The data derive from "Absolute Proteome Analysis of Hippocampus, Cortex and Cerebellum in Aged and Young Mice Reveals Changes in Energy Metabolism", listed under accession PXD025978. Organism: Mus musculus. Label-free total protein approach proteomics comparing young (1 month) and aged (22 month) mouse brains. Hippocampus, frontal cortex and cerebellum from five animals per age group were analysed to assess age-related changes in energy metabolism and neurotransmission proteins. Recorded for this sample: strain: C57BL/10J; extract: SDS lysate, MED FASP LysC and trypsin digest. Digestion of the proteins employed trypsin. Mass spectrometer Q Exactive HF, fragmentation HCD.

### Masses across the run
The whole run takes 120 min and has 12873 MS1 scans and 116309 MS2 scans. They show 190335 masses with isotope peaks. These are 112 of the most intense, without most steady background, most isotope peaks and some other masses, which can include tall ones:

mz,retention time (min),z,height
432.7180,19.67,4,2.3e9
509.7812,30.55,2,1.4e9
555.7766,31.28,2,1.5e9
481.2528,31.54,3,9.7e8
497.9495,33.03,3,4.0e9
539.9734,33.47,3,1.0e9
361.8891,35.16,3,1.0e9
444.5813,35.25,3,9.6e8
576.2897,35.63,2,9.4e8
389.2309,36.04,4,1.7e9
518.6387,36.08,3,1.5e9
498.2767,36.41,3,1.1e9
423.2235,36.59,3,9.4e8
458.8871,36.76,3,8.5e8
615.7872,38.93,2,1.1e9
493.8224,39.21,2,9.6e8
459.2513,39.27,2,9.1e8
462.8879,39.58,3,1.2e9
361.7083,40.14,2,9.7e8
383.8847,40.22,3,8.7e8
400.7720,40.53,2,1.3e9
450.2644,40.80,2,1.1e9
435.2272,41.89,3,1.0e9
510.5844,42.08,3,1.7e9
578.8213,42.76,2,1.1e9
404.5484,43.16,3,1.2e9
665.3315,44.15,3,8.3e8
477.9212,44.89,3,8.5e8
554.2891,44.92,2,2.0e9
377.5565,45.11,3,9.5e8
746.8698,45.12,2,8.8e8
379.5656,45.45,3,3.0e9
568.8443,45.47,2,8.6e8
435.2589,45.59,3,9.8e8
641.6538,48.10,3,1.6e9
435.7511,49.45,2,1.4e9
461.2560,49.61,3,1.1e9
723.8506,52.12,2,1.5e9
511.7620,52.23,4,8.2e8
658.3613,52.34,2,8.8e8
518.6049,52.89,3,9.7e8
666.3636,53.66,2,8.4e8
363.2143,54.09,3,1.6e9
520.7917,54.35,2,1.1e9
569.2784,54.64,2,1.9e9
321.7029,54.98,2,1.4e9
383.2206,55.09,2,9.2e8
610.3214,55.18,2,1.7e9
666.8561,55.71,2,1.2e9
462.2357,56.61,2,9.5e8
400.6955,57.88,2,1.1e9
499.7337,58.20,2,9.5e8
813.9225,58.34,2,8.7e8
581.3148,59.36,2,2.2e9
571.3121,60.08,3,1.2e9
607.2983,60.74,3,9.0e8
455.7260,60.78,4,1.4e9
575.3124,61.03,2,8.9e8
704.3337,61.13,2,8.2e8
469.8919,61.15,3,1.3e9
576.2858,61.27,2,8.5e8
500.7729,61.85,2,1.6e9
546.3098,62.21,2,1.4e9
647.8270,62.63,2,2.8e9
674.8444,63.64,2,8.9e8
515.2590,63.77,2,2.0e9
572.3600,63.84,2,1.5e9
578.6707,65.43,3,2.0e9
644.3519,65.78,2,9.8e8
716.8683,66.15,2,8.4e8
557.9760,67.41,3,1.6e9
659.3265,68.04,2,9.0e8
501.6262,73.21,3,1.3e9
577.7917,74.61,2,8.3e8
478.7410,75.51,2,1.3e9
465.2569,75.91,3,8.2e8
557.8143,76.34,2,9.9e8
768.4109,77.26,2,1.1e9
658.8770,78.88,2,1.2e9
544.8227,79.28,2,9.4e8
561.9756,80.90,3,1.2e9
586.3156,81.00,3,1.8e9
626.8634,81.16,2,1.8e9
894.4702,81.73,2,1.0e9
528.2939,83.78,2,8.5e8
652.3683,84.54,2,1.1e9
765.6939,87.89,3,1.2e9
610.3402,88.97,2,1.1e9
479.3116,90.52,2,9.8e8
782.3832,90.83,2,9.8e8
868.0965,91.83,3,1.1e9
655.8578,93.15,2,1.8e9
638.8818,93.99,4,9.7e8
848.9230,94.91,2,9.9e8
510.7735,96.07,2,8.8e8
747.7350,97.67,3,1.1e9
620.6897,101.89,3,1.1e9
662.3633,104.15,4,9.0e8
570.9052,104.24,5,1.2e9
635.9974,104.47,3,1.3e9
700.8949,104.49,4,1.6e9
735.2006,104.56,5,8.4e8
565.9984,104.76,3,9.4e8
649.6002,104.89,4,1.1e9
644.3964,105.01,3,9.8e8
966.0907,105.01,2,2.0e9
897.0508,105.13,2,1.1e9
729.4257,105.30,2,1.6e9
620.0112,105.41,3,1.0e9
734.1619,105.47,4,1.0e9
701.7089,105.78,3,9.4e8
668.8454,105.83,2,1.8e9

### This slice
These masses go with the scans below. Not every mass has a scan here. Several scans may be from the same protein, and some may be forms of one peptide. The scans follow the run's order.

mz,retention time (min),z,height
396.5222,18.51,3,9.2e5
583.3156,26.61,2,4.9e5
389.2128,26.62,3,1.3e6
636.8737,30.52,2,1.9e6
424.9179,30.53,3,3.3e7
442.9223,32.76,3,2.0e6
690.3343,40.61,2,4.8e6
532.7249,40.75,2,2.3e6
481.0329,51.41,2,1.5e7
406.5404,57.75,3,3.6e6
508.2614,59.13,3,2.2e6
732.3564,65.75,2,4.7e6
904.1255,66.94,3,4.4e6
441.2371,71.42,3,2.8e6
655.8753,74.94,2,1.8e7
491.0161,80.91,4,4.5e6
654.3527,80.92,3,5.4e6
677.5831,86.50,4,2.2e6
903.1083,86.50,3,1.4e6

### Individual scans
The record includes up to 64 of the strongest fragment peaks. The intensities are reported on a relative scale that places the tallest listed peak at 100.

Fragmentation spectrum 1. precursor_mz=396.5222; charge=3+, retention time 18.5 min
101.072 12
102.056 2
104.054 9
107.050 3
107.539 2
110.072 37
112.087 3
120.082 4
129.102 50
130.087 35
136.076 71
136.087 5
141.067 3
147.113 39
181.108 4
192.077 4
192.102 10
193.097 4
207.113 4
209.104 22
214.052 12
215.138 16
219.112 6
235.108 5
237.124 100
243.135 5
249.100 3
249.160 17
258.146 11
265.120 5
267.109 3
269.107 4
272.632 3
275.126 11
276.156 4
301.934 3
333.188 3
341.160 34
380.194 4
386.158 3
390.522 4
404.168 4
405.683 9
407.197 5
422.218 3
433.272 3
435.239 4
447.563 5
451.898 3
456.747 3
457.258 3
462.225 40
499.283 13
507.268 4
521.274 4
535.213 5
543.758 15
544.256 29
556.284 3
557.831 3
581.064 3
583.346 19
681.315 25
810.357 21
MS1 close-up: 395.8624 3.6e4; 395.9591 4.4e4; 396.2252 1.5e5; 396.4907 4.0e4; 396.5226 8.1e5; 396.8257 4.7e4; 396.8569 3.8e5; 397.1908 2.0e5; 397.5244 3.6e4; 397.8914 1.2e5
Assigned peaks: imm. E at 102.056, imm. M at 104.054, imm. H at 110.072, y1-H2O at 129.102, y1-NH3 at 130.087, imm. Y at 136.076, y1 at 147.113, int. LE-CO at 215.138, a2 at 237.124, int. LE at 243.135, int. EH-H2O at 249.100, y2-H2O at 258.146, b2 at 265.120, int. EH at 267.109, int. HM at 269.107, y4 2+ at 272.632, int. HH at 275.126, y2 at 276.156, y5 2+ at 341.160, int. LEH at 380.194, int. EHH-H2O at 386.158, precursor-H2O 3+ at 390.522, int. EHH at 404.168, y6 2+ at 405.683, y3 at 407.197, y7 2+ at 462.225, int. EHHM at 535.213, y8 2+ at 543.758, y4 at 544.256, y5 at 681.315, y6 at 810.357
Sequences that fit: {"TYLEHHMEK": "99%"}

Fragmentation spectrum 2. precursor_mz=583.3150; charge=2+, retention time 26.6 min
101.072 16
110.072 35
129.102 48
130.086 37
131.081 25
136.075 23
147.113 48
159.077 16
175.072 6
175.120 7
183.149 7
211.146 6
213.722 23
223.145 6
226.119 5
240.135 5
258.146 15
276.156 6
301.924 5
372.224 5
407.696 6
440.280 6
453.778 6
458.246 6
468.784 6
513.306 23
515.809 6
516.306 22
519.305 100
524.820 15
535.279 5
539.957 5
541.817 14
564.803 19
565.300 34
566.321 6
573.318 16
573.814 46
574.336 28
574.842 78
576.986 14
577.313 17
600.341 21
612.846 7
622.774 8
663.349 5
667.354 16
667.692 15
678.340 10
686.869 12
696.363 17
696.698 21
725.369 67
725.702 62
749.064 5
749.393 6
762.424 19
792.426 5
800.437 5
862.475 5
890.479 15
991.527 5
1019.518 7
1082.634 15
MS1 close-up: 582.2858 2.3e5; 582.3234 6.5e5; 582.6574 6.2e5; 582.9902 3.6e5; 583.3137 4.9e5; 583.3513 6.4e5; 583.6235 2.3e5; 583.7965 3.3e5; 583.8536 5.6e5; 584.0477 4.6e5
Assigned peaks: imm. Q at 101.072, y1-H2O at 129.102, y1-NH3 at 130.086, imm. Y at 136.075, y1 at 147.113, y2-H2O at 258.146, y2 at 276.156, b5 at 663.349, b6 at 762.424, b7 at 890.479, a8 at 991.527, b8 at 1019.518
Sequences that fit: {"TYREIVQEK": "90%"}

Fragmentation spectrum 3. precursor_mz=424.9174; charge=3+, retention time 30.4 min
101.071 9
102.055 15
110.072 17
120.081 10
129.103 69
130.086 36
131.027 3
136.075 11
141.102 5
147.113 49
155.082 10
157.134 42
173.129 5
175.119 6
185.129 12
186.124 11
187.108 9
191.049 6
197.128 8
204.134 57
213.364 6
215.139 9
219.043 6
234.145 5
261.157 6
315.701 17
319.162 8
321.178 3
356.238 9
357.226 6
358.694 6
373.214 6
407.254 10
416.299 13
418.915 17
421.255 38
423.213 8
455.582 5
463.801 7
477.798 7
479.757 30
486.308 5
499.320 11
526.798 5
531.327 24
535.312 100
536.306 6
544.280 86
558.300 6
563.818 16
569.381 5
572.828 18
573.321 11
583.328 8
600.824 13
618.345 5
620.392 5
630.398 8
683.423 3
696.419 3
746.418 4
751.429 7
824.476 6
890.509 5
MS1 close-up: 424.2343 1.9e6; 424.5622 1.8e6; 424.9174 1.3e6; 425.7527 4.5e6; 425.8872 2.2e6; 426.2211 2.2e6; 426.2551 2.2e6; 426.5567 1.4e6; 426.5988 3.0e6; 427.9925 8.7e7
Assigned peaks: imm. Q at 101.071, y1-H2O at 129.103, y1-NH3 at 130.086, y1 at 147.113, y2-H2O at 186.124, y2-NH3 at 187.108, y2 at 204.134, y3 at 319.162, b6 2+ at 357.226, precursor-H2O 3+ at 418.915, b7 2+ at 421.255, b8 2+ at 477.798, b9-NH3 2+ at 526.798, b9 2+ at 535.312, b10 2+ at 563.818, b5-NH3 at 583.328, b6-NH3 at 696.419, b7-NH3 at 824.476
Sequences that fit: {"RRTVSLQIDGK": "99%"}

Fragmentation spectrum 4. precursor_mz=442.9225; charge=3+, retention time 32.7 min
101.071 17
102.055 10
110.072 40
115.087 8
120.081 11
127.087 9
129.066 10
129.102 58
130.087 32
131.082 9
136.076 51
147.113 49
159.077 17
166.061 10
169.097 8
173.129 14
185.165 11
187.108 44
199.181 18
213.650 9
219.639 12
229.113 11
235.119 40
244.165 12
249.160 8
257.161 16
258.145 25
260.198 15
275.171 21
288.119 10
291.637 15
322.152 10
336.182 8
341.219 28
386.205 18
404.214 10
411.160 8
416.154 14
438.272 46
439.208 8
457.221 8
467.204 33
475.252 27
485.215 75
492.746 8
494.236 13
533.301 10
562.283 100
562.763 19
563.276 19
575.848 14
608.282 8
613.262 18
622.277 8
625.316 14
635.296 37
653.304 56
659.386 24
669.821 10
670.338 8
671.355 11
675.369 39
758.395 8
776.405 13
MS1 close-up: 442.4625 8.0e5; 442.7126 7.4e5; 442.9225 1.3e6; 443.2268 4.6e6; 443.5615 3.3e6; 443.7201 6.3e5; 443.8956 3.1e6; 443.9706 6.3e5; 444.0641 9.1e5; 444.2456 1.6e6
Assigned peaks: imm. Q at 101.071, y1-H2O at 129.102, y1-NH3 at 130.087, imm. Y at 136.076, y1 at 147.113, y4 2+ at 219.639, y2 at 244.165, a2 at 249.160, b5-H2O 2+ at 336.182, y3 at 341.219, y4 at 438.272, b9-H2O 2+ at 533.301, b6-H2O at 758.395, b6 at 776.405
Sequences that fit: {"YLRQQSLPPPK": "99%"}
Further peaks fit a co-eluting peptide: PHSYPALSAEQK (3+, m/z 443.23): b2 at 235.119, y2 at 275.171, b3 at 322.152, y3 at 404.214, y4 at 475.252, b4 at 485.215, y5 at 562.283, b6 at 653.304, y6 at 675.369

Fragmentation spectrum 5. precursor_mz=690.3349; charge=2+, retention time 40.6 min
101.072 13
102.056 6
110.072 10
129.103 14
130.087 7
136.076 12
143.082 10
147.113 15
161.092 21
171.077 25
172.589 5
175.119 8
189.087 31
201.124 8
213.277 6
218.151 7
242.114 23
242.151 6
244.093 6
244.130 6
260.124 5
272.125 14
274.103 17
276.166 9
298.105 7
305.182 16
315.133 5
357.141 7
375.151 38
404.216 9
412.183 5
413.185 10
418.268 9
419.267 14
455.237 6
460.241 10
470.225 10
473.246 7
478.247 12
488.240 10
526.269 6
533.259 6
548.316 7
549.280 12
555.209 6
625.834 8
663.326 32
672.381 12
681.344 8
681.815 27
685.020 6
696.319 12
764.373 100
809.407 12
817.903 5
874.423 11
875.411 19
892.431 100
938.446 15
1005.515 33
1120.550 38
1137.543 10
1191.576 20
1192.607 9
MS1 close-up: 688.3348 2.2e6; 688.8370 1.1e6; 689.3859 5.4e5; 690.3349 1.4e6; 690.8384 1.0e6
Assigned peaks: imm. Q at 101.072, a2 at 161.092, b2-H2O at 171.077, y1 at 175.119, b2 at 189.087, int. VT at 201.124, b3-H2O at 242.114, int. LQ at 242.151, b3 at 260.124, int. SAD at 274.103, y2 at 276.166, b4-H2O at 357.141, b4 at 375.151, a5 at 460.241, b5-H2O at 470.225, y4 at 478.247, b5 at 488.240, y5 at 549.280, y6 at 663.326, precursor-NH3 2+ at 681.815, y7 at 764.373, y8-H2O at 874.423, y8-NH3 at 875.411, y8 at 892.431, y9 at 1005.515, y10 at 1120.550, y11 at 1191.576
Sequences that fit: {"TSADLQTNACVTR": "99%"}
Further peaks fit a co-eluting peptide: QDAQELYEAGEK (2+, m/z 690.82): y1 at 147.113, b2 at 244.093, b3 at 315.133, y4 at 404.216, y5 at 533.259, y6 at 696.319, y7 at 809.407, y8 at 938.446, y10 at 1137.543

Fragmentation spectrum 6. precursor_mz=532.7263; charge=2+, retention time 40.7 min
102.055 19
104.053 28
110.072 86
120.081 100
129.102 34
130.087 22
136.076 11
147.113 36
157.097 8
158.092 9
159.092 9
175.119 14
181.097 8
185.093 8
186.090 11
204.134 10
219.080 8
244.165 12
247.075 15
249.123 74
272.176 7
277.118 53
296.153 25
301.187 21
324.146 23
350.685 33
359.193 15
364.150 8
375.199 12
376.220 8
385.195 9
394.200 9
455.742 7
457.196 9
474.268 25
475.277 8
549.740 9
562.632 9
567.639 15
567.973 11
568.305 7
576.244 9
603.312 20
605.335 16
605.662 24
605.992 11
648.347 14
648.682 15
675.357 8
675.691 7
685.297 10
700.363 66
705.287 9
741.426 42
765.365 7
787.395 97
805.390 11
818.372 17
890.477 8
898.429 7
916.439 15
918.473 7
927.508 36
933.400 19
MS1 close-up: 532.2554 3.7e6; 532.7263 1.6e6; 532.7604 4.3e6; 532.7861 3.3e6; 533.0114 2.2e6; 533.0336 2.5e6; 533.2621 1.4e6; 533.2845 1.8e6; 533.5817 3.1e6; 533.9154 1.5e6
Assigned peaks: imm. E at 102.055, imm. M at 104.053, y1-H2O at 129.102, y1-NH3 at 130.087, y1 at 147.113, a2 at 219.080, b2 at 247.075, y3 at 359.193, y5 at 576.244, y6 at 705.287, y7 at 818.372, y8 at 933.400
Sequences that fit: {"MDLENCPDK": "90%"}
Further peaks fit a co-eluting peptide: FESPEVAER (2+, m/z 532.26): y1 at 175.119, b2 at 277.118, b3 at 364.150, y3 at 375.199, y4 at 474.268, y5 at 603.312, y6 at 700.363, y7 at 787.395, y8 at 916.439

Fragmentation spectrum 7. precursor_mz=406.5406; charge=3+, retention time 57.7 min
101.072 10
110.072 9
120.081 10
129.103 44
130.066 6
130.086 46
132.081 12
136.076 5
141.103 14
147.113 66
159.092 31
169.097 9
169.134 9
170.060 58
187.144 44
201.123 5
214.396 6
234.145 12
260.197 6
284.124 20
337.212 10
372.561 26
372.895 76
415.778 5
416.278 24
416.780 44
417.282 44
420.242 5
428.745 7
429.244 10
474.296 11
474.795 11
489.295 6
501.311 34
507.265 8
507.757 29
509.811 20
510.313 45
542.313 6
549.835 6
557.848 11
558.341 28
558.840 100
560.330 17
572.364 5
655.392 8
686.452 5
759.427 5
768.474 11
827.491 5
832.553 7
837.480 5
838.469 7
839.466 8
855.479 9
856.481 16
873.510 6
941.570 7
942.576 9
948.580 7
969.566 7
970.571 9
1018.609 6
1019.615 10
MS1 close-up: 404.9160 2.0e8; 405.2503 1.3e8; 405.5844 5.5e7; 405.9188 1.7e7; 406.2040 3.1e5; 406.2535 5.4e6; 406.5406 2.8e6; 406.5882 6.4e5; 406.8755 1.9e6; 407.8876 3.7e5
Assigned peaks: imm. Q at 101.072, y1-H2O at 129.103, y1-NH3 at 130.086, y1 at 147.113, imm. W at 159.092, y5 2+ at 337.212, y3 at 489.295, y8-H2O 2+ at 507.265, y8-NH3 2+ at 507.757, y4 at 560.330
Sequences that fit: {"WQDDLARWK": "99%"}

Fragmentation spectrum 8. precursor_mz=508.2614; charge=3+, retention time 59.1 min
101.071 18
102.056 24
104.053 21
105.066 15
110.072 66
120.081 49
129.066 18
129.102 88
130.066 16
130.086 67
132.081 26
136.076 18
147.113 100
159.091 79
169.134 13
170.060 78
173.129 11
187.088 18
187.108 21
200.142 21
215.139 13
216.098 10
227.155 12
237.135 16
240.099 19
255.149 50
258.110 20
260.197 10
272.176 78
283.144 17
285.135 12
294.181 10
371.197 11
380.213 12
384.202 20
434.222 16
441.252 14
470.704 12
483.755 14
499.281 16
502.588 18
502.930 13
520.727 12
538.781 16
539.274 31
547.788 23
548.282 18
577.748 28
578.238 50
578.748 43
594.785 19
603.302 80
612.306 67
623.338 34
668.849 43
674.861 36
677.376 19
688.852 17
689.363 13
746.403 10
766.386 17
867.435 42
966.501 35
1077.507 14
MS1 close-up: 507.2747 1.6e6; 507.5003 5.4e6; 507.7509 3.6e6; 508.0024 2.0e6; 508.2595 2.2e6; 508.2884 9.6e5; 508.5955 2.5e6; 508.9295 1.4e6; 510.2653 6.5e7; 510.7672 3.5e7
Assigned peaks: imm. Q at 101.071, imm. E at 102.056, imm. F at 120.081, y1-H2O at 129.102, y1-NH3 at 130.086, y1 at 147.113, imm. W at 159.091, int. EQ-H2O at 240.099, int. EQ at 258.110, a2 at 272.176, int. IEQ at 371.197, y8 2+ at 434.222, y9 2+ at 483.755, precursor-NH3 3+ at 502.588, y10-H2O 2+ at 538.781, y10-NH3 2+ at 539.274, y10 2+ at 547.788, y11-H2O 2+ at 603.302, y11 2+ at 612.306, y12 2+ at 668.849, y7 at 766.386, y8 at 867.435, y9 at 966.501
Sequences that fit: {"WIEQVTGRSFGDK": "99%"}

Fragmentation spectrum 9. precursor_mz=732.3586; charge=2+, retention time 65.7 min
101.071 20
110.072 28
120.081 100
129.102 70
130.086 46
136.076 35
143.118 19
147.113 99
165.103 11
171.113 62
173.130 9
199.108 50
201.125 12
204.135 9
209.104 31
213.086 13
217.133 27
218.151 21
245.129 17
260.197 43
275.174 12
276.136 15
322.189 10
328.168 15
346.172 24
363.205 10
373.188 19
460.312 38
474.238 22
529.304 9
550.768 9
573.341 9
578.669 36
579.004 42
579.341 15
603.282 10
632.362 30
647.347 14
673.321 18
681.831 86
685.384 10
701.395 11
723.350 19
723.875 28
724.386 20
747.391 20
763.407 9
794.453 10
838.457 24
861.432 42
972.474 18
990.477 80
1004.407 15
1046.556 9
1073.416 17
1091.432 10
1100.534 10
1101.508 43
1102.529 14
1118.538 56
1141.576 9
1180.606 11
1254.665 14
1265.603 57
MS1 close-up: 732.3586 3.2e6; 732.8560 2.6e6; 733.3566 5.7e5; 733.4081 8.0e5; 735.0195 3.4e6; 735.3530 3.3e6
Assigned peaks: imm. Q at 101.071, imm. F at 120.081, y1-H2O at 129.102, y1-NH3 at 130.086, y1 at 147.113, a2 at 171.113, int. SL-CO at 173.130, b2 at 199.108, int. SL at 201.125, int. PF-CO at 217.133, int. PF at 245.129, y2 at 260.197, int. FQ at 276.136, b3-H2O at 328.168, b3 at 346.172, int. PFQ at 373.188, y4 at 460.312, b4 at 474.238, y10-H2O 2+ at 550.768, b5 at 603.282, y6 at 632.362, y12-NH3 2+ at 673.321, y12 2+ at 681.831, precursor-H2O 2+ at 723.350, y7 at 747.391, y8 at 861.432, y9-H2O at 972.474, y9 at 990.477, b9 at 1004.407, b10-H2O at 1073.416, b10 at 1091.432, y10-H2O at 1100.534, y10-NH3 at 1101.508, y10 at 1118.538, y11 at 1265.603
Sequences that fit: {"TPFQENDGDSLLK": "99%"}

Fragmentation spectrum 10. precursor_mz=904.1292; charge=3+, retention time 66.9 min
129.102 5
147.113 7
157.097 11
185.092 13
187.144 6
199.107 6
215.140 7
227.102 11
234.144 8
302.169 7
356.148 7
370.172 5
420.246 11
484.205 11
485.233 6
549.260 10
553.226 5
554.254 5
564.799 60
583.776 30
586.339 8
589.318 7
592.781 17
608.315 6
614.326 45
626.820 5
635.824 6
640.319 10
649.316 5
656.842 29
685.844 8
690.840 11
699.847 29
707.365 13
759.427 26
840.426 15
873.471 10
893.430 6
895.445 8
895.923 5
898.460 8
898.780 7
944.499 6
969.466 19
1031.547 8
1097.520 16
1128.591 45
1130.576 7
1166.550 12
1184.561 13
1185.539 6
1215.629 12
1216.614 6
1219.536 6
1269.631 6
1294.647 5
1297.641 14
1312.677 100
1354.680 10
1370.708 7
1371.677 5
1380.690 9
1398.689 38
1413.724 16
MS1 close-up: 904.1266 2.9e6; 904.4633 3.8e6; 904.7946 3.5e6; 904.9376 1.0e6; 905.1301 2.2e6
Assigned peaks: y1-H2O at 129.102, y1 at 147.113, int. PS-CO at 157.097, int. PS at 185.092, int. LT-CO at 187.144, int. TP at 199.107, int. LT at 215.140, int. PE at 227.102, y2 at 234.144, int. SLT at 302.169, int. PEE at 356.148, b3-NH3 at 370.172, y4 at 420.246, int. PEEQ at 484.205, b9 2+ at 485.233, b10 2+ at 549.260, int. PSPSAN at 554.254, y11 2+ at 564.799, b11-H2O 2+ at 583.776, b11 2+ at 592.781, y12 2+ at 608.315, b6 at 614.326, b12-H2O 2+ at 640.319, y13 2+ at 656.842, b13-H2O 2+ at 690.840, b13 2+ at 699.847, y14 2+ at 707.365, y7 at 759.427, b8 at 840.426, y8 at 873.471, y9 at 944.499, b9 at 969.466, y10 at 1031.547, b10 at 1097.520, y11 at 1128.591, b11-H2O at 1166.550, b11 at 1184.561, y12 at 1215.629, b12 at 1297.641, y13 at 1312.677, b13-H2O at 1380.690, b13 at 1398.689, y14 at 1413.724
Sequences that fit: {"TREGGLPEEQSLTPSPSANPEISVSK": "90%"}

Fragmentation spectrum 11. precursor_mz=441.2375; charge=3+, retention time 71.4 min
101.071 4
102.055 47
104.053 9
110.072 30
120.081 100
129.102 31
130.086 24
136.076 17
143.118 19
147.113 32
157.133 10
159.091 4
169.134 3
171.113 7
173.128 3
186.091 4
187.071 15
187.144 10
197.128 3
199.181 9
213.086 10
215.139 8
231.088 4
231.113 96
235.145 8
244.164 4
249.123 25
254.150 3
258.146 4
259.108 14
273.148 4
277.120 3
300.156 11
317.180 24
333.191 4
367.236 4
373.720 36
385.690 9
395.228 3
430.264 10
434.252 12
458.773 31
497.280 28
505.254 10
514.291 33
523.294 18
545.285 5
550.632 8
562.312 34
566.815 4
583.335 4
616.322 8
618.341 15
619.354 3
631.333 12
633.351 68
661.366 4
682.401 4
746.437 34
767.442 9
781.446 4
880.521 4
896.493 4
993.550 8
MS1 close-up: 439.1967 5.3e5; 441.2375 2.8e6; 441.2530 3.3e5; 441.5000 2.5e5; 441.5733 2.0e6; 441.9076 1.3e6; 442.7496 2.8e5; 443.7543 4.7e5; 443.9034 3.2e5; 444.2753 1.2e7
Assigned peaks: imm. Q at 101.071, a1 at 102.055, imm. M at 104.053, imm. F at 120.081, y1-H2O at 129.102, y1-NH3 at 130.086, int. GL-CO at 143.118, y1 at 147.113, int. GL at 171.113, int. EG at 187.071, a2 at 249.123, b2-H2O at 259.108, y4-NH3 2+ at 273.148, b2 at 277.120, int. EGL at 300.156, y5 2+ at 317.180, y6 2+ at 373.720, y7 2+ at 430.264, y3 at 434.252, y8 2+ at 458.773, y9-H2O 2+ at 514.291, y9 2+ at 523.294, y4-NH3 at 545.285, y4 at 562.312, y5-NH3 at 616.322, y5 at 633.351, y6 at 746.437
Sequences that fit: {"EFEGLLAQMRK": "99%"}

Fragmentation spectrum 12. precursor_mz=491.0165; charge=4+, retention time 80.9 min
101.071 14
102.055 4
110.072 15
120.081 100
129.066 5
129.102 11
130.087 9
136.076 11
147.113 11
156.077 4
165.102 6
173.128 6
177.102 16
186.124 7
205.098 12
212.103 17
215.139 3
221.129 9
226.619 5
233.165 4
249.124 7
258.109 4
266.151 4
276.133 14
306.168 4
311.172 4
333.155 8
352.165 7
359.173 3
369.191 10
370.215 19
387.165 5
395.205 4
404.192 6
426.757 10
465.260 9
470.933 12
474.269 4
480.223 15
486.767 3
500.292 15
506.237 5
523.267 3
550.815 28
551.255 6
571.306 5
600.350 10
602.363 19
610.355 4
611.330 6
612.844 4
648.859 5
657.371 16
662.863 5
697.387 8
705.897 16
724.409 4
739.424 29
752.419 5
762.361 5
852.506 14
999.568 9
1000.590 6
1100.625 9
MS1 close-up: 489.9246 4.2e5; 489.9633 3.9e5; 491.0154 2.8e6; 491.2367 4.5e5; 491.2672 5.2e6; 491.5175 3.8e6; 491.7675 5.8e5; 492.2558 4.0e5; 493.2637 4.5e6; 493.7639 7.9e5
Assigned peaks: imm. Q at 101.071, imm. E at 102.055, imm. H at 110.072, imm. F at 120.081, y1-H2O at 129.102, y1-NH3 at 130.087, y1 at 147.113, a2 at 177.102, b2 at 205.098, int. PN at 212.103, int. TF-CO at 221.129, int. TF at 249.124, int. FQ at 276.133, int. PNV at 311.172, int. GFQ at 333.155, b3 at 352.165, y6 2+ at 370.215, int. GFQA at 404.192, y7 2+ at 426.757, y12 3+ at 470.933, b4 at 480.223, y8 2+ at 500.292, y9 2+ at 550.815, y10 2+ at 600.350, y5 at 602.363, y11-NH3 2+ at 648.859, y11 2+ at 657.371, y12-NH3 2+ at 697.387, y12 2+ at 705.897, y6 at 739.424, b7 at 762.361, y7 at 852.506, y8 at 999.568, y9 at 1100.625
Sequences that fit: {"FGFQAPNVTFLHGRIEK": "99%"}

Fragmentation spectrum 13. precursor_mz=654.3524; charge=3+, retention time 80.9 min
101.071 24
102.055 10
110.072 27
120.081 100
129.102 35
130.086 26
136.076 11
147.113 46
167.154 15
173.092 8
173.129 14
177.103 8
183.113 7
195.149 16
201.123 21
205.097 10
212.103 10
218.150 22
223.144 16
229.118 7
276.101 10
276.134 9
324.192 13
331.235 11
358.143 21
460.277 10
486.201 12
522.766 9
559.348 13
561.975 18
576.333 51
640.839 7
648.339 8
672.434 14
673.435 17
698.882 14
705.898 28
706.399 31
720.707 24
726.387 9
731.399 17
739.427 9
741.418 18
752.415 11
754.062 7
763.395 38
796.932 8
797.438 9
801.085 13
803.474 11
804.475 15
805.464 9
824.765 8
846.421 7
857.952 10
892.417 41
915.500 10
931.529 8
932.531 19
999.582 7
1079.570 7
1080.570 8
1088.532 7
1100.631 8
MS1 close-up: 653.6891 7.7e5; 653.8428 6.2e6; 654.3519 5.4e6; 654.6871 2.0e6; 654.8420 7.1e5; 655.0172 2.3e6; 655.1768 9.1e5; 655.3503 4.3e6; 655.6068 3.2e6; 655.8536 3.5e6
Same neutral mass as scan 12, at another charge and at about the same time. Shared peaks include scan 12's b2, y1, y6, y8, y9 and y12 2+.
Assigned peaks: imm. Q at 101.071, imm. E at 102.055, imm. H at 110.072, imm. F at 120.081, y1-H2O at 129.102, y1-NH3 at 130.086, y1 at 147.113, a2 at 177.103, b2 at 205.097, precursor-H2O 3+ at 648.339, y12 2+ at 705.898, y12 2+ 13C at 706.399, y6 at 739.427, y13 2+ at 741.418, y14-NH3 2+ at 796.932, y14-NH3 2+ 13C at 797.438, y8 at 999.582, y9 at 1100.631
Sequences that fit: {"FGFQAPNVTFLHGRIEK": "90%"}
Further peaks fit a co-eluting peptide: EVM(ox)QMLVELAK (2+, m/z 653.84): y2 at 218.150, b2 at 229.118, y3 at 331.235, y4 at 460.277, y5 at 559.348, y6 at 672.434, y7 at 803.474, y8 at 931.529

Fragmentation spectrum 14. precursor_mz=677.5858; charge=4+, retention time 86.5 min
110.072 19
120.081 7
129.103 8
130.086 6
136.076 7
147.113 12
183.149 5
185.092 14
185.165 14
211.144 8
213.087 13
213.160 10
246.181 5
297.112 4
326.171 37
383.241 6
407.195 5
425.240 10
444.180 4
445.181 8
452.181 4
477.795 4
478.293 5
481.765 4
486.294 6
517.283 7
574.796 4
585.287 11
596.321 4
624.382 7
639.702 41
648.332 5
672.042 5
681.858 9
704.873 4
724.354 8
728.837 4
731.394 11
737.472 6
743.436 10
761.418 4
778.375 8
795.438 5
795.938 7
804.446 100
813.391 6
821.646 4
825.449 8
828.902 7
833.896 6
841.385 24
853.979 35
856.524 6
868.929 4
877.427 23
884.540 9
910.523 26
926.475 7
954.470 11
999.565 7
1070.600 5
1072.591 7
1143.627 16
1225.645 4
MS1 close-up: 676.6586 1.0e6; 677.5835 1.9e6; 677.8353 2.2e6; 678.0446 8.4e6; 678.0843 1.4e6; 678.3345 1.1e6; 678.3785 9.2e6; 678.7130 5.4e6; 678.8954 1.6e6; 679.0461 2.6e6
Assigned peaks: imm. F at 120.081, y1-H2O at 129.103, y1-NH3 at 130.086, imm. Y at 136.076, y1 at 147.113, y4 at 452.181, y15 3+ at 585.287, y12 2+ at 728.837, y13 2+ at 778.375, a7 at 813.391, y14 2+ at 828.902, b7 at 841.385, y15 2+ at 877.427, a8 at 926.475, b8 at 954.470
Sequences that fit: {"GTFRESYIPTVEDTYRQVISCDK": "90%"}
Further peaks fit a co-eluting peptide: DPLVPRFHADFLLQHVK (3+, m/z 678.04): b2 at 213.087, y2 at 246.181, b3 at 326.171, y3 at 383.241, b4 at 425.240, y5 at 624.382, y6 at 737.472, y7 at 884.540, y8 at 999.565, y9 at 1070.600

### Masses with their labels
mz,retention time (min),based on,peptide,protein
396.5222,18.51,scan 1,TYLEHHMEK,As3mt
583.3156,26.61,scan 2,TYREIVQEK,Limch1
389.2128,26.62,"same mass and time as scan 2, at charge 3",TYREIVQEK,Limch1
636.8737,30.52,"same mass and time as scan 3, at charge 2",RRTVSLQIDGK,Diras2
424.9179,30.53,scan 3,RRTVSLQIDGK,Diras2
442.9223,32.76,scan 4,YLRQQSLPPPK,Limch1
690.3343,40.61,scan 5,TSADLQTNACVTR,As3mt
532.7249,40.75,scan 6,MDLENCPDK,Limch1
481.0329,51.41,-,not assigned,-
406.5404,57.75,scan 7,WQDDLARWK,Limch1
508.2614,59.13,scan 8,WIEQVTGRSFGDK,Limch1
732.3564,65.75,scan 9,TPFQENDGDSLLK,Limch1
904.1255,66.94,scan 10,TREGGLPEEQSLTPSPSANPEISVSK,Limch1
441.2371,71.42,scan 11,EFEGLLAQMRK,Limch1
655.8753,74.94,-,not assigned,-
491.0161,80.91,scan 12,FGFQAPNVTFLHGRIEK,As3mt
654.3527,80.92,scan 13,FGFQAPNVTFLHGRIEK,As3mt
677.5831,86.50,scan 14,GTFRESYIPTVEDTYRQVISCDK,Diras2
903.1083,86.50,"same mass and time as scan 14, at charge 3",GTFRESYIPTVEDTYRQVISCDK,Diras2

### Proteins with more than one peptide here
- Scans 1, 5, 12 and 13: 3 peptides of Arsenite methyltransferase (As3mt, Q91WU5). These scans cover residues 24-36 and 114-139 of its 376 residues.
- Scans 2, 4, 6, 7, 8, 9, 10 and 11: 8 peptides of LIM and calponin homology domains-containing protein 1 (Limch1, Q3UH68). These scans cover residues 30-42, 152-162, 364-372, 411-419, 488-498, 858-866 and 874-912 of its 1057 residues.
- Scans 3 and 14: 2 peptides of GTP-binding protein Di-Ras2 (Diras2, Q5PR73). These scans cover residues 30-52 and 171-181 of its 199 residues.